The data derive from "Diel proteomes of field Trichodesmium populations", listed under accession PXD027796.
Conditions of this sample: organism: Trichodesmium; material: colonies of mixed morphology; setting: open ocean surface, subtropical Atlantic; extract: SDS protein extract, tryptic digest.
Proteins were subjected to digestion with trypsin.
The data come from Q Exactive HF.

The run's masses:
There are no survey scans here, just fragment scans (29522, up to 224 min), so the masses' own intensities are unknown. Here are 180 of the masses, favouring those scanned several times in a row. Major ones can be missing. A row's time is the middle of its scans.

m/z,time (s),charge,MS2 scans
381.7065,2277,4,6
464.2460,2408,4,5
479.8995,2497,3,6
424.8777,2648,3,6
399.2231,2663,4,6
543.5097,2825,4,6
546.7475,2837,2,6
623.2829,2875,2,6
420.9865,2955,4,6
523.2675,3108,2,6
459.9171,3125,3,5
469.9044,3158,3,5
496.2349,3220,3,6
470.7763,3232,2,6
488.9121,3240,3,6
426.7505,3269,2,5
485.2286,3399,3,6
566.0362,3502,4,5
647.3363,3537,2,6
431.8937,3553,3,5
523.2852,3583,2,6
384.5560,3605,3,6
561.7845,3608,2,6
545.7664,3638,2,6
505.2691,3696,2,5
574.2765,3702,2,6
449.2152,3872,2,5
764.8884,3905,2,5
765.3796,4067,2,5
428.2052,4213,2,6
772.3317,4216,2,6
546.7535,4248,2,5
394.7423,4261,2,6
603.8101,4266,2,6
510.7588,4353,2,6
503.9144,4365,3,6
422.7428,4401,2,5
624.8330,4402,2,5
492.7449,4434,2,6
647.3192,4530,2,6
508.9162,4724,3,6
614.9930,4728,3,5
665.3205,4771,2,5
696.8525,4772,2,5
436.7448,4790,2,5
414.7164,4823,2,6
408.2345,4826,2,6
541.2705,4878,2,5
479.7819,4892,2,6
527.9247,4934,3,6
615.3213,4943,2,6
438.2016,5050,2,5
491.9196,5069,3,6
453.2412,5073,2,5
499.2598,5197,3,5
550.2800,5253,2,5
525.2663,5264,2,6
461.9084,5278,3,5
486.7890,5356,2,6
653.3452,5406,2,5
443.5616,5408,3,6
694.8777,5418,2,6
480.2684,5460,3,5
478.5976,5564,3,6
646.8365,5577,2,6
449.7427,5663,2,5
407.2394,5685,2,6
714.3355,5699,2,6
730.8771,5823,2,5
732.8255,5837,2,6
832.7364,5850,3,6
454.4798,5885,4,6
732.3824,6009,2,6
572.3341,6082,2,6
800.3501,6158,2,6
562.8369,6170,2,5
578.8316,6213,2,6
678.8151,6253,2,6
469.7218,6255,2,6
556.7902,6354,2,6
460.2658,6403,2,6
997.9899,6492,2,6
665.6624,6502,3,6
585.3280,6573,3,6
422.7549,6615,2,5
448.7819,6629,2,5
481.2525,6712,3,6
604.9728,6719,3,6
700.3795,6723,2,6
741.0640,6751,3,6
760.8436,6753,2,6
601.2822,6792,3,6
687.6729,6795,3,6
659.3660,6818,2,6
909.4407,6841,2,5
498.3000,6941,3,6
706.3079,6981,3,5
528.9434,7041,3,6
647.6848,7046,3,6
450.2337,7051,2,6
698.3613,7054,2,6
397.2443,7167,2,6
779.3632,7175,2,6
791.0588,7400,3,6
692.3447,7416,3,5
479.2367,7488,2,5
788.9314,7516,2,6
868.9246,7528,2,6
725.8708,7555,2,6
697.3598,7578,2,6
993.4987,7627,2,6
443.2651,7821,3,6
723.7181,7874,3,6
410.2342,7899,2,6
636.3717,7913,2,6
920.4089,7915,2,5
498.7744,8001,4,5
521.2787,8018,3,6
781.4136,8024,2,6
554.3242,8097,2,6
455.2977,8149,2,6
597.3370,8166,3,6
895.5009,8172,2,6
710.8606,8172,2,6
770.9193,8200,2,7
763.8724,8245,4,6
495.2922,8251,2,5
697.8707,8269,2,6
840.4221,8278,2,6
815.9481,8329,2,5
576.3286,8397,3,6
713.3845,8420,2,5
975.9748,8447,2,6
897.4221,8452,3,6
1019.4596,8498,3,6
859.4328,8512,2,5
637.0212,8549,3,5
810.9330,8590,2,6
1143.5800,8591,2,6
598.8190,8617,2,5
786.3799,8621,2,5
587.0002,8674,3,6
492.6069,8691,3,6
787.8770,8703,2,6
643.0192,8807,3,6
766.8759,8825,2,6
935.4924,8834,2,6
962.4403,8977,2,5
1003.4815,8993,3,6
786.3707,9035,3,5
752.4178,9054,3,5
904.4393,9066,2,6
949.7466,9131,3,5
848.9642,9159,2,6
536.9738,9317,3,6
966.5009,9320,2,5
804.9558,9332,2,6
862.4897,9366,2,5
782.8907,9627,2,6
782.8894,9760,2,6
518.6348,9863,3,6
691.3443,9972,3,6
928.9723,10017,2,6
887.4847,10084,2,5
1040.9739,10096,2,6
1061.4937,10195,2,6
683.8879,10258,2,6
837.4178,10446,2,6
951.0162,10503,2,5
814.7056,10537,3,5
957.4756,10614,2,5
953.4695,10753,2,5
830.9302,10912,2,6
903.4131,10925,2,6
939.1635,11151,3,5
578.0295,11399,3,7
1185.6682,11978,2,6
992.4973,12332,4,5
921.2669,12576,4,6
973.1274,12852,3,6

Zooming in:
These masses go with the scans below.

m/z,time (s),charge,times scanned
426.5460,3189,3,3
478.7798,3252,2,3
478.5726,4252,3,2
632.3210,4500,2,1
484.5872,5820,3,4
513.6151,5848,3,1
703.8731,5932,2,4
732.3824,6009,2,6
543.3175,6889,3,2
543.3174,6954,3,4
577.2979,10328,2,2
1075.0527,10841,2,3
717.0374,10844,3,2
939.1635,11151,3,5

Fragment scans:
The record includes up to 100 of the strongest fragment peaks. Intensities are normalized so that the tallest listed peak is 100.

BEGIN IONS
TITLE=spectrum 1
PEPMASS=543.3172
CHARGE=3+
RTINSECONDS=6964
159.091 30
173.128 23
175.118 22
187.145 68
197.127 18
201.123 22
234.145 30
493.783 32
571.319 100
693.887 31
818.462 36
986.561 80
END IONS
Proposed sequence: unknown

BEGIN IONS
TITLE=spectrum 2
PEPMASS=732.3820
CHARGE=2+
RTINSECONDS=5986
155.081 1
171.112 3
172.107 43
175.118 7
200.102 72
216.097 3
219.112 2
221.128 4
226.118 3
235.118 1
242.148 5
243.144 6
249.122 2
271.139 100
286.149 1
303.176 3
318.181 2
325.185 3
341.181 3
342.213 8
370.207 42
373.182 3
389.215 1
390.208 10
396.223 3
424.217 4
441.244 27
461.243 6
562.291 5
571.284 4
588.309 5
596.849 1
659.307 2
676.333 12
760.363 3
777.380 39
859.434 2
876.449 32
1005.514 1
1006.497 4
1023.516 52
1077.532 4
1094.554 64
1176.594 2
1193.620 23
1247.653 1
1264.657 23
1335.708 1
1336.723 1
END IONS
Proposed sequence: (cam)-AAAVAFVTNTASQR
Estimated probability: 75%
Explained peaks: 171.112: internal AV, 172.107: a2, 175.118: y1, 200.102: b2, 216.097: internal TN, 219.112: internal AF, 242.148: internal AAV, 243.144: a3, 271.139: b3, 286.149: y2-NH3, 303.176: y2, 318.181: internal VAF, 342.213: a4, 370.207: b4, 373.182: y3-NH3, 389.215: internal AVAF, 390.208: y3, 441.244: b5, 461.243: y4, 562.291: y5, 588.309: b6, 659.307: y6-NH3, 676.333: y6, 777.380: y7, 876.449: y8, 1005.514: y9-H2O, 1006.497: y9-NH3, 1023.516: y9, 1077.532: y10-NH3, 1094.554: y10, 1176.594: y11-NH3, 1193.620: y11, 1264.657: y12

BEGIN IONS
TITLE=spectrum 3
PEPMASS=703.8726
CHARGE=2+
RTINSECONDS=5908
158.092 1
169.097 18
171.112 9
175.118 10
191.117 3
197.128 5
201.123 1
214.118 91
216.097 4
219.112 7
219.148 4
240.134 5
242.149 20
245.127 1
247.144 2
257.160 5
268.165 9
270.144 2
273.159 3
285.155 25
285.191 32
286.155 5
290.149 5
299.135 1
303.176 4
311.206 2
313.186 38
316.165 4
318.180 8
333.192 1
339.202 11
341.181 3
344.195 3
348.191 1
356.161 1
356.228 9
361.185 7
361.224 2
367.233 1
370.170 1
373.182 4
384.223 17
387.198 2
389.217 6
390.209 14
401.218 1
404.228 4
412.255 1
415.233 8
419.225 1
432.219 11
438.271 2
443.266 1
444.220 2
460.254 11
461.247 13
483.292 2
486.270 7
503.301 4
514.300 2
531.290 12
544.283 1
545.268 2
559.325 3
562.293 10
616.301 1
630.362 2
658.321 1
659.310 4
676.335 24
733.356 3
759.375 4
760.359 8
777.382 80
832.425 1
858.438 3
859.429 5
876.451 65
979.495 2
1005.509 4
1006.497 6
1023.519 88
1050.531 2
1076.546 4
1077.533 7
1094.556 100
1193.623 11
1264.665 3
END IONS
Proposed sequence: AAAVAFVTNTASQR
Estimated probability: 99%
Explained peaks: 158.092: y1-NH3, 171.112: internal AV, 175.118: y1, 191.117: internal AF-CO, 201.123: internal VT, 214.118: b3, 216.097: internal TN, 219.112: internal AF, 219.148: internal FV-CO, 242.149: internal AAV, 247.144: internal FV, 285.191: a4, 303.176: y2, 313.186: b4, 318.180: internal VAF, 348.191: internal FVT, 356.228: a5, 373.182: y3-NH3, 384.223: b5, 389.217: internal AVAF, 390.209: y3, 419.225: internal AFVT, 444.220: y4-NH3, 461.247: y4, 531.290: b6, 544.283: y5-H2O, 545.268: y5-NH3, 562.293: y5, 630.362: b7, 658.321: y6-H2O, 659.310: y6-NH3, 676.335: y6, 759.375: y7-H2O, 760.359: y7-NH3, 777.382: y7, 858.438: y8-H2O, 859.429: y8-NH3, 876.451: y8, 1005.509: y9-H2O, 1006.497: y9-NH3, 1023.519: y9, 1076.546: y10-H2O, 1077.533: y10-NH3, 1094.556: y10, 1193.623: y11, 1264.665: y12

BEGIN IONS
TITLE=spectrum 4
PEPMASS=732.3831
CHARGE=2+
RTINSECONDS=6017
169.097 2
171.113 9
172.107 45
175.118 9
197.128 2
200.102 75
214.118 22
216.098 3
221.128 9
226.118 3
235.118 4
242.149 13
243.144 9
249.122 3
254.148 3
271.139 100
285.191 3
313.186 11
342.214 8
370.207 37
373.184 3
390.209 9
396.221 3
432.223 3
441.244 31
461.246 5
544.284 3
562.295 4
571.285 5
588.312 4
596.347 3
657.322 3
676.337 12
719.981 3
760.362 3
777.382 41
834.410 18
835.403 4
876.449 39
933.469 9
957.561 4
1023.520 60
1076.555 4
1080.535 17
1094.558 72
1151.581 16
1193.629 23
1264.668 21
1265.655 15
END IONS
Compared with scan 3, this peptide measures about 57.02 Da heavier. The peaks in common include that scan's y5, y6, y7, y8, y9, y10, y11 and y12. Moved by the same mass: that scan's b3 to 271.139, b4 to 370.207, b5 to 441.244, b6 to 588.312.
Proposed sequence: (cam)-AAAVAFVTNTASQR
Estimated probability: 70%
Explained peaks: 171.113: internal AV, 172.107: a2, 175.118: y1, 200.102: b2, 216.098: internal TN, 242.149: internal AAV, 243.144: a3, 271.139: b3, 313.186: internal AAVA, 342.214: a4, 370.207: b4, 373.184: y3-NH3, 390.209: y3, 441.244: b5, 461.246: y4, 544.284: y5-H2O, 562.295: y5, 588.312: b6, 676.337: y6, 760.362: y7-NH3, 777.382: y7, 876.449: y8, 1023.520: y9, 1076.555: y10-H2O, 1094.558: y10, 1193.629: y11, 1264.668: y12

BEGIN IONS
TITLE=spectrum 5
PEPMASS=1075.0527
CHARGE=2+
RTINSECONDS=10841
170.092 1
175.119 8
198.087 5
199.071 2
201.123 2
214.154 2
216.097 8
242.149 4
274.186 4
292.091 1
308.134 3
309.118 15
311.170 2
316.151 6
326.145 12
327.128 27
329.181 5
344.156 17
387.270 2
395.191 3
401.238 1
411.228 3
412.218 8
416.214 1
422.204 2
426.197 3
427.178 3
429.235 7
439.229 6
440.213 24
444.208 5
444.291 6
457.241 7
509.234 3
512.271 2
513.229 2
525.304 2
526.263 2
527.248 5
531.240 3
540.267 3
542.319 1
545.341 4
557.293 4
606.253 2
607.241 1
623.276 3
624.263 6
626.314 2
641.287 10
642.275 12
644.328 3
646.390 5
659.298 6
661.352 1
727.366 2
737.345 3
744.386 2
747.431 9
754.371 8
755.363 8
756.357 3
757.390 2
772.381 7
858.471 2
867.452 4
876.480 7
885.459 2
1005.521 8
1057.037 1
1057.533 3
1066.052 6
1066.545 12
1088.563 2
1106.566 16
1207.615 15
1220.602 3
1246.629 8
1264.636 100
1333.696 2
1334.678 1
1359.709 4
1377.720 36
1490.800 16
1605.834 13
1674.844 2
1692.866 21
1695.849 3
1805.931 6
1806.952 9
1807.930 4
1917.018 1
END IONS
Proposed sequence: QSQLSDLIGTTEETTTGIVR
Estimated probability: 99%
Explained peaks: 175.119: y1, 198.087: b2-H2O, 199.071: b2-NH3, 201.123: internal LS, 214.154: internal QL-CO, 216.097: b2, 242.149: internal QL, 274.186: y2, 311.170: internal SQL-H2O, 316.151: internal LSD, 326.145: b3-H2O, 327.128: b3-NH3, 329.181: internal SQL, 344.156: b3, 387.270: y3, 416.214: internal SQLS, 429.235: internal LSDL, 439.229: b4-H2O, 440.213: b4-NH3, 444.208: internal QLSD, 444.291: y4, 457.241: b4, 526.263: b5-H2O, 527.248: b5-NH3, 545.341: y5, 641.287: b6-H2O, 642.275: b6-NH3, 646.390: y6, 659.298: b6, 744.386: a7, 747.431: y7, 754.371: b7-H2O, 755.363: b7-NH3, 772.381: b7, 858.471: y8-H2O, 867.452: b8-H2O, 876.480: y8, 885.459: b8, 1005.521: y9, 1066.052: p-H2O++, 1066.545: p-NH3++, 1088.563: y10-H2O, 1106.566: y10, 1207.615: y11, 1246.629: y12-H2O, 1264.636: y12, 1359.709: y13-H2O, 1377.720: y13, 1490.800: y14, 1605.834: y15, 1674.844: y16-H2O, 1692.866: y16, 1805.931: y17

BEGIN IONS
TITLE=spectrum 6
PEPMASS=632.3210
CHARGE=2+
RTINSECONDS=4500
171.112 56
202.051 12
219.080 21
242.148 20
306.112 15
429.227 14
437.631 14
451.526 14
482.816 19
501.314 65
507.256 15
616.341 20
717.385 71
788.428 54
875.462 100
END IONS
Proposed sequence: unidentified

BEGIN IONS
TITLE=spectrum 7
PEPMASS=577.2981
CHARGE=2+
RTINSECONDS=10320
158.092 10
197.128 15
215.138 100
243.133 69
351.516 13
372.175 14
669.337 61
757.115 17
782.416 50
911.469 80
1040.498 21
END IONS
Proposed sequence: unknown

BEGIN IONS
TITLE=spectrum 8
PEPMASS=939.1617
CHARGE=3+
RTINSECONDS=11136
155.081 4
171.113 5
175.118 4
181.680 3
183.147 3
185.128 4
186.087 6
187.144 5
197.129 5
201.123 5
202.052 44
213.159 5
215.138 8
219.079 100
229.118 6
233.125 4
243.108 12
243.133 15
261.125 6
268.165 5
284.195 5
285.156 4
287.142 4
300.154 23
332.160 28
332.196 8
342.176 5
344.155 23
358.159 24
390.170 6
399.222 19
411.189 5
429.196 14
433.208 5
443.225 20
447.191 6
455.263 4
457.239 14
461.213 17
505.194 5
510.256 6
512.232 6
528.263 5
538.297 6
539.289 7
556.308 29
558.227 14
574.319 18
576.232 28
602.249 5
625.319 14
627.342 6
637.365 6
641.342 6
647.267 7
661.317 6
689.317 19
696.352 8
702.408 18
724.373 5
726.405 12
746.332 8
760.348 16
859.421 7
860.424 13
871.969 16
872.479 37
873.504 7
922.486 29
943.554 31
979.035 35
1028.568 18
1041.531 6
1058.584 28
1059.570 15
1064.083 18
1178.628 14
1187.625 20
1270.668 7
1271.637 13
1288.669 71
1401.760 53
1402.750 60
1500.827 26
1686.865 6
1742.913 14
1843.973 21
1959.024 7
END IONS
Proposed sequence: AM(ox)LEDIAVLTGGQVITEDAGLKLENAK
Estimated probability: 99%
Explained peaks: 155.081: b2-CH4SO, 171.113: internal AV, 185.128: internal IA, 186.087: internal GQ, 187.144: internal LT-CO, 197.129: internal LT-H2O, 201.123: y2-NH3, 213.159: internal VL, 215.138: internal LT, 219.079: b2, 229.118: internal DI, 243.108: internal GGQ, 243.133: internal LE, 261.125: internal M(ox)L, 268.165: b3-CH4SO, 284.195: internal IAV, 285.156: internal GQV, 300.154: internal DIA, 332.160: b3, 332.196: y3, 342.176: internal GGQV, 344.155: internal TGGQ, 358.159: internal LED, 390.170: internal M(ox)LE, 399.222: internal DIAV, 429.196: internal EDIA, 433.208: a4, 443.225: y4-H2O, 461.213: b4, 505.194: internal M(ox)LED, 512.232: b5-CH4SO, 556.308: y5-H2O, 558.227: b5-H2O, 574.319: y5, 576.232: b5, 625.319: b6-CH4SO, 661.317: a6, 689.317: b6, 696.352: b7-CH4SO, 702.408: y6, 760.348: b7, 859.421: b8, 871.969: y17++, 922.486: y18++, 943.554: y9, 979.035: y19++, 1028.568: y20++, 1058.584: y10, 1064.083: y21++, 1187.625: y11, 1270.668: y12-H2O, 1271.637: y12-NH3, 1288.669: y12, 1401.760: y13, 1500.827: y14, 1742.913: y17, 1843.973: y18

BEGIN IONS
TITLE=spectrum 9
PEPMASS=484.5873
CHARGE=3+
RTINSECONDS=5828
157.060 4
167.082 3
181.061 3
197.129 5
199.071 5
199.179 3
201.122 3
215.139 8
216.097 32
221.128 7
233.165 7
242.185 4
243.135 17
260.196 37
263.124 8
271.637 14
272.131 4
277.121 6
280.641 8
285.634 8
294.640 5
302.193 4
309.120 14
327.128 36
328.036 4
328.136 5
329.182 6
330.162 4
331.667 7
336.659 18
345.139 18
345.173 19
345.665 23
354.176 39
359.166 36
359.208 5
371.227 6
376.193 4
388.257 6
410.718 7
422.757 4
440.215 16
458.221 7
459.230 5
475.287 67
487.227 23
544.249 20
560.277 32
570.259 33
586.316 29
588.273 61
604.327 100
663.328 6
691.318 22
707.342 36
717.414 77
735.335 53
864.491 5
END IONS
Proposed sequence: SDRQTFLESQLK
Estimated probability: 99%
Explained peaks: 215.139: internal LE-CO, 216.097: internal SQ, 242.185: y2-H2O, 243.135: internal LE, 260.196: y2, 285.634: b5-H2O++, 294.640: b5++, 327.128: internal ESQ-H2O, 329.182: internal SQL, 345.139: internal ESQ, 359.166: b3, 359.208: y6++, 371.227: y3-NH3, 388.257: y3, 458.221: internal LESQ, 459.230: a4, 475.287: y4, 487.227: b4, 560.277: a5, 570.259: b5-H2O, 586.316: y5-H2O, 588.273: b5, 604.327: y5, 707.342: a6, 717.414: y6, 735.335: b6, 864.491: y7

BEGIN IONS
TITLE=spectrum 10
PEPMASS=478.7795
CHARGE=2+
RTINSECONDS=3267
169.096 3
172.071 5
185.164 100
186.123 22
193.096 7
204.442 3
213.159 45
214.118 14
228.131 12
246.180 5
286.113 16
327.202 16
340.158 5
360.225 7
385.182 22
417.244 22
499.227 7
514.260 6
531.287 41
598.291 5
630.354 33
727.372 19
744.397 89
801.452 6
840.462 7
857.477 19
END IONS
Proposed sequence: VLNVNGNVK
Estimated probability: 99%
Explained peaks: 172.071: internal NG, 185.164: a2, 186.123: internal NV-CO, 213.159: b2, 214.118: internal NV, 228.131: internal LN, 246.180: y2, 286.113: internal NGN, 327.202: b3, 360.225: y3, 385.182: internal NVNG, 417.244: y4, 514.260: y5-NH3, 531.287: y5, 630.354: y6, 727.372: y7-NH3, 744.397: y7, 840.462: y8-NH3, 857.477: y8

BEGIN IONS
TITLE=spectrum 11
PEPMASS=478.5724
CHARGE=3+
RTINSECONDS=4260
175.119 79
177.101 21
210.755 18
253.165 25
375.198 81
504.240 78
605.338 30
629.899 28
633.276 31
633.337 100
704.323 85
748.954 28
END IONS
Proposed sequence: IREFSPAEEAER
Estimated probability: 99%
Explained peaks: 175.119: y1, 253.165: b2-NH3, 375.198: y3, 504.240: y4, 605.338: a5, 633.276: y5, 633.337: b5, 704.323: y6

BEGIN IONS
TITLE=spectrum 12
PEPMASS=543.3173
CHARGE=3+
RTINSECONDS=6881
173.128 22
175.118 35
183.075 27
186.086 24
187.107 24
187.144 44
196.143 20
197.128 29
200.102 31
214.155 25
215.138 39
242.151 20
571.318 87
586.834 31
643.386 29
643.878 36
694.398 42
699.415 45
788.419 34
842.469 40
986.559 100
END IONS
Proposed sequence: unassigned

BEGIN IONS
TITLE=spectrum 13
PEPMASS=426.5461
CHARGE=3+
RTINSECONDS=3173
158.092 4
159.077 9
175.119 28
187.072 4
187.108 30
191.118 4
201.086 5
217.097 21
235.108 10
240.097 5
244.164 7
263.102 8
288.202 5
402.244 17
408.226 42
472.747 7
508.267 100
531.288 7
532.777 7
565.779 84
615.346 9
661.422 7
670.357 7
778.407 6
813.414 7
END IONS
Proposed sequence: FDAEQRENLR
Estimated probability: 99%
Explained peaks: 158.092: y1-NH3, 159.077: internal DA-CO, 175.119: y1, 187.072: internal DA, 201.086: internal AE, 235.108: a2, 263.102: b2, 288.202: y2, 402.244: y3, 408.226: y6++, 472.747: y7++, 508.267: y8++, 531.288: y4, 565.779: y9++, 670.357: y5-NH3

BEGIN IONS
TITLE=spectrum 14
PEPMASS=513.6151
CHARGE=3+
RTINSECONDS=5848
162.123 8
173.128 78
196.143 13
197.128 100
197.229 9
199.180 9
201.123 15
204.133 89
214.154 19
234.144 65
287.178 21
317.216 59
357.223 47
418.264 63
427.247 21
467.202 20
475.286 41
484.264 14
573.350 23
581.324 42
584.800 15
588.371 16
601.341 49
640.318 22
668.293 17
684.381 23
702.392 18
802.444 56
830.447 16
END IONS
Proposed sequence: no confident match

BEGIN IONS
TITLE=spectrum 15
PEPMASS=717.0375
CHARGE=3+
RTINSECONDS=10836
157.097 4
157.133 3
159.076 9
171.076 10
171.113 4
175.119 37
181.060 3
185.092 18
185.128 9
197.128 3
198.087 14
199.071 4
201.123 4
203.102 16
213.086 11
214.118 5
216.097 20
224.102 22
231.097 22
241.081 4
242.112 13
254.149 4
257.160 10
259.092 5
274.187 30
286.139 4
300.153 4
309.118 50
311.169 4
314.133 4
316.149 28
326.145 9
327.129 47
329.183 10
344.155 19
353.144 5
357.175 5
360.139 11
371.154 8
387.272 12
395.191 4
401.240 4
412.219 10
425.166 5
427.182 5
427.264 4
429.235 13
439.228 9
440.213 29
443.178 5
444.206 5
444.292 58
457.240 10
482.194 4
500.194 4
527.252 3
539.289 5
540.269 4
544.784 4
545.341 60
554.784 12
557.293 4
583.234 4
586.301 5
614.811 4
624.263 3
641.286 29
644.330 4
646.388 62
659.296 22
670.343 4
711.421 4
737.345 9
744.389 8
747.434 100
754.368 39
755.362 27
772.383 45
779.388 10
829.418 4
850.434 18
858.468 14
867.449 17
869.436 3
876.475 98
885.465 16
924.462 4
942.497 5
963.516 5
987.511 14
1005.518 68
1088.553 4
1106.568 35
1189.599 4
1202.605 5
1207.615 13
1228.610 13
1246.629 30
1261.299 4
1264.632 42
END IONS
The same neutral mass as scan 5, in a different charge state and at about the same time. Recurring here: scan 5's y5, y6, y7, y8, y9, y10, y11 and y12.
Proposed sequence: QSQLSDLIGTTEETTTGIVR
Estimated probability: 99%
Explained peaks: 159.076: internal GT, 171.113: internal IG, 175.119: y1, 185.092: internal TT-H2O, 198.087: b2-H2O, 199.071: b2-NH3, 201.123: internal LS, 203.102: internal TT, 213.086: internal TE-H2O, 216.097: b2, 231.097: internal TE, 241.081: internal EE-H2O, 257.160: y2-NH3, 259.092: internal EE, 274.187: y2, 311.169: internal SQL-H2O, 316.149: internal LSD, 326.145: b3-H2O, 327.129: b3-NH3, 329.183: internal SQL, 344.155: b3, 360.139: internal TEE, 387.272: y3, 427.264: y4-NH3, 429.235: internal LSDL, 439.228: b4-H2O, 440.213: b4-NH3, 444.206: internal QLSD, 444.292: y4, 457.240: b4, 544.784: y10-H2O++, 545.341: y5, 641.286: b6-H2O, 646.388: y6, 659.296: b6, 744.389: a7, 747.434: y7, 754.368: b7-H2O, 755.362: b7-NH3, 772.383: b7, 858.468: y8-H2O, 867.449: b8-H2O, 876.475: y8, 885.465: b8, 987.511: y9-H2O, 1005.518: y9, 1088.553: y10-H2O, 1106.568: y10, 1189.599: y11-H2O, 1207.615: y11, 1246.629: y12-H2O, 1264.632: y12

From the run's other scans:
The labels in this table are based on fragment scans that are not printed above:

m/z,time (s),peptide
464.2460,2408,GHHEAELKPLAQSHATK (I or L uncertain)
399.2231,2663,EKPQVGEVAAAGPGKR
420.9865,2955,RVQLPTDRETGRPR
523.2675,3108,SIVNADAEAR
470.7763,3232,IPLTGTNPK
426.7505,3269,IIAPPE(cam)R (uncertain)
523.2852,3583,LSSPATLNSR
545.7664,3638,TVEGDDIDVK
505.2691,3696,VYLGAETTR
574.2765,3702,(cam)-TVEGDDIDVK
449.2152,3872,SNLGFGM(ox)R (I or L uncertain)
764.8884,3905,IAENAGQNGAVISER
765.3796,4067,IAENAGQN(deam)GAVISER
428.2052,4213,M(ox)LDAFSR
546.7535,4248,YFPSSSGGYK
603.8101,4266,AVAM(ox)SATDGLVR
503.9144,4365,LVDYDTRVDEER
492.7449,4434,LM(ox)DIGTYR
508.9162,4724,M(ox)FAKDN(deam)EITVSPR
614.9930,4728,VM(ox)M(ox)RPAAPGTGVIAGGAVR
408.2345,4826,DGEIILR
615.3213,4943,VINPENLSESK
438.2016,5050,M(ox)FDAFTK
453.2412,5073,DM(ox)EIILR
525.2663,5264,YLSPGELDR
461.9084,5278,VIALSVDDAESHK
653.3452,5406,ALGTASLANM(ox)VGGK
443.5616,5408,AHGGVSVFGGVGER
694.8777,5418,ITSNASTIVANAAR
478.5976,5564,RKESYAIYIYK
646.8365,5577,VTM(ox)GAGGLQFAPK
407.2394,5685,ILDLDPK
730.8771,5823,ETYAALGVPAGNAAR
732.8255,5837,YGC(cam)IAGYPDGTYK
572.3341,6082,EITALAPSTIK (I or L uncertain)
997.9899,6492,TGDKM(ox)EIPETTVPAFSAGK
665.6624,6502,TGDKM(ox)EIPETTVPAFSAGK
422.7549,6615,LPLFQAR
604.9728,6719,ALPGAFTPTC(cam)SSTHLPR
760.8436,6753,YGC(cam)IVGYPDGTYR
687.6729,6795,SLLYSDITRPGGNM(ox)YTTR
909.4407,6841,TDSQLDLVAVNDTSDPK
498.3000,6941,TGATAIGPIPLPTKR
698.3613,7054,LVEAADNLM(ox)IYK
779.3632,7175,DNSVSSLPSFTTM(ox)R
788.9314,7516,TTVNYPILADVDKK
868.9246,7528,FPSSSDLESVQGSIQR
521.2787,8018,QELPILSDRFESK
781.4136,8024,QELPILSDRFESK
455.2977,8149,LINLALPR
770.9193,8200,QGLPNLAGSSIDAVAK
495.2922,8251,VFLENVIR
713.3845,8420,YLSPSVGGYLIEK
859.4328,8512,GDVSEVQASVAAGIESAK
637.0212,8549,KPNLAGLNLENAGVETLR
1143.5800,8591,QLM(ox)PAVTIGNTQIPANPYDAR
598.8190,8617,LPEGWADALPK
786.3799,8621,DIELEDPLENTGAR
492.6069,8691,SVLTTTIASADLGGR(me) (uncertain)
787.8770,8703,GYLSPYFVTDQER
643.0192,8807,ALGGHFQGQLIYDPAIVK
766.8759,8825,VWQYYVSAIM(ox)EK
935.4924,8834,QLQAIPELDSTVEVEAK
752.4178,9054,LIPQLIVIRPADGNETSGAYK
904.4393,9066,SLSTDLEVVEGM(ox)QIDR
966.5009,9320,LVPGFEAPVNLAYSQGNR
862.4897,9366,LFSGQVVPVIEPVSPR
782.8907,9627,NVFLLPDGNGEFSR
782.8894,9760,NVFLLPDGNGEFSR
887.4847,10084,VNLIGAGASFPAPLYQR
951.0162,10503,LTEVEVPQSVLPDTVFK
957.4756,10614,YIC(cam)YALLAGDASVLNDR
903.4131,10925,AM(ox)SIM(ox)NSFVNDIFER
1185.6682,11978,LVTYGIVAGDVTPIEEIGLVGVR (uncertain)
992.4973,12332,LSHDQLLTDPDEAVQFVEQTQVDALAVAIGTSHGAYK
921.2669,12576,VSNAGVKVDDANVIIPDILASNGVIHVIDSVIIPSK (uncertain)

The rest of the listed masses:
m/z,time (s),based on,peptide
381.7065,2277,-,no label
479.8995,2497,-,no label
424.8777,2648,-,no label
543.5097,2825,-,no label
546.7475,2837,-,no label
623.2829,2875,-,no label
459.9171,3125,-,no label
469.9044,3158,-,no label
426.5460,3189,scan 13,FDAEQRENLR
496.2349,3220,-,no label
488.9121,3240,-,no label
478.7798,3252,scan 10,VLNVNGNVK
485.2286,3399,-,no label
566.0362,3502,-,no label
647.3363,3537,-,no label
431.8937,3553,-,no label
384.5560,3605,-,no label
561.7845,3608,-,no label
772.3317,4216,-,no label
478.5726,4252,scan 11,IREFSPAEEAER
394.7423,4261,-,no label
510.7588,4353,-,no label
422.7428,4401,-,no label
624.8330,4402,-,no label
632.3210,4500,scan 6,no label
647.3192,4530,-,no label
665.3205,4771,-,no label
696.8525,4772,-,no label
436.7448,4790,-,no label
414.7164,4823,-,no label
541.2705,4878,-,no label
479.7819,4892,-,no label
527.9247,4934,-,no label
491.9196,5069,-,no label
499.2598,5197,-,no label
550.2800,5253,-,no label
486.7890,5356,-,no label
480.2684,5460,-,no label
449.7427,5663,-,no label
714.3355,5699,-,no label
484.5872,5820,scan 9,SDRQTFLESQLK
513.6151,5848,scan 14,no label
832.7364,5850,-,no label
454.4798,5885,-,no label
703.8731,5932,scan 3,AAAVAFVTNTASQR
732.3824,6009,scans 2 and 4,(cam)-AAAVAFVTNTASQR (uncertain)
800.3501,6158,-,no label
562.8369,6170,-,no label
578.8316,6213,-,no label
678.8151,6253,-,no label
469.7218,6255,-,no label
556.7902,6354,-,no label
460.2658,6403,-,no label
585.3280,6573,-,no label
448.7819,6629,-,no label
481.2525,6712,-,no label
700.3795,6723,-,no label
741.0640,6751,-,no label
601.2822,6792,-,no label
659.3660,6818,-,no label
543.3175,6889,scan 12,no label
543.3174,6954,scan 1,no label
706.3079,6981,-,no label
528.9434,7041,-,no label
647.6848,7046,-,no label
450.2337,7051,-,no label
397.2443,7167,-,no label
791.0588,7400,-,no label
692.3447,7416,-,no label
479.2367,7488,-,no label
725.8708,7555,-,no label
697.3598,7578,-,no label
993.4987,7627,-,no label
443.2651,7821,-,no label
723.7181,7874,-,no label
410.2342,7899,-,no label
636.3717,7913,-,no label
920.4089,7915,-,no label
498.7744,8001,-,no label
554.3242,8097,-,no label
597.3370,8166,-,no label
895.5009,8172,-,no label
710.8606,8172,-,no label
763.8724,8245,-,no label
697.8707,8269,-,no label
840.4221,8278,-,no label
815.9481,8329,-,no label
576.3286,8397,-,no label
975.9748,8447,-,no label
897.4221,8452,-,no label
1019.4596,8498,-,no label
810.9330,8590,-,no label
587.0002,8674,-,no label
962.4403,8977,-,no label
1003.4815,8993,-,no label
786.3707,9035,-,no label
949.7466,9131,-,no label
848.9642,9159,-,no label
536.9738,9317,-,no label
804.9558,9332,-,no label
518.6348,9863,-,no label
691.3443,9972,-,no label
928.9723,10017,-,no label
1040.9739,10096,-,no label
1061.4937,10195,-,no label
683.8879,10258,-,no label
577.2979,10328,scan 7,no label
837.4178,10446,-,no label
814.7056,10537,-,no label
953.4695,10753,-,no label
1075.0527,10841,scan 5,QSQLSDLIGTTEETTTGIVR
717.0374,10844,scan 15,QSQLSDLIGTTEETTTGIVR
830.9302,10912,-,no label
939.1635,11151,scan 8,AM(ox)LEDIAVLTGGQVITEDAGLKLENAK
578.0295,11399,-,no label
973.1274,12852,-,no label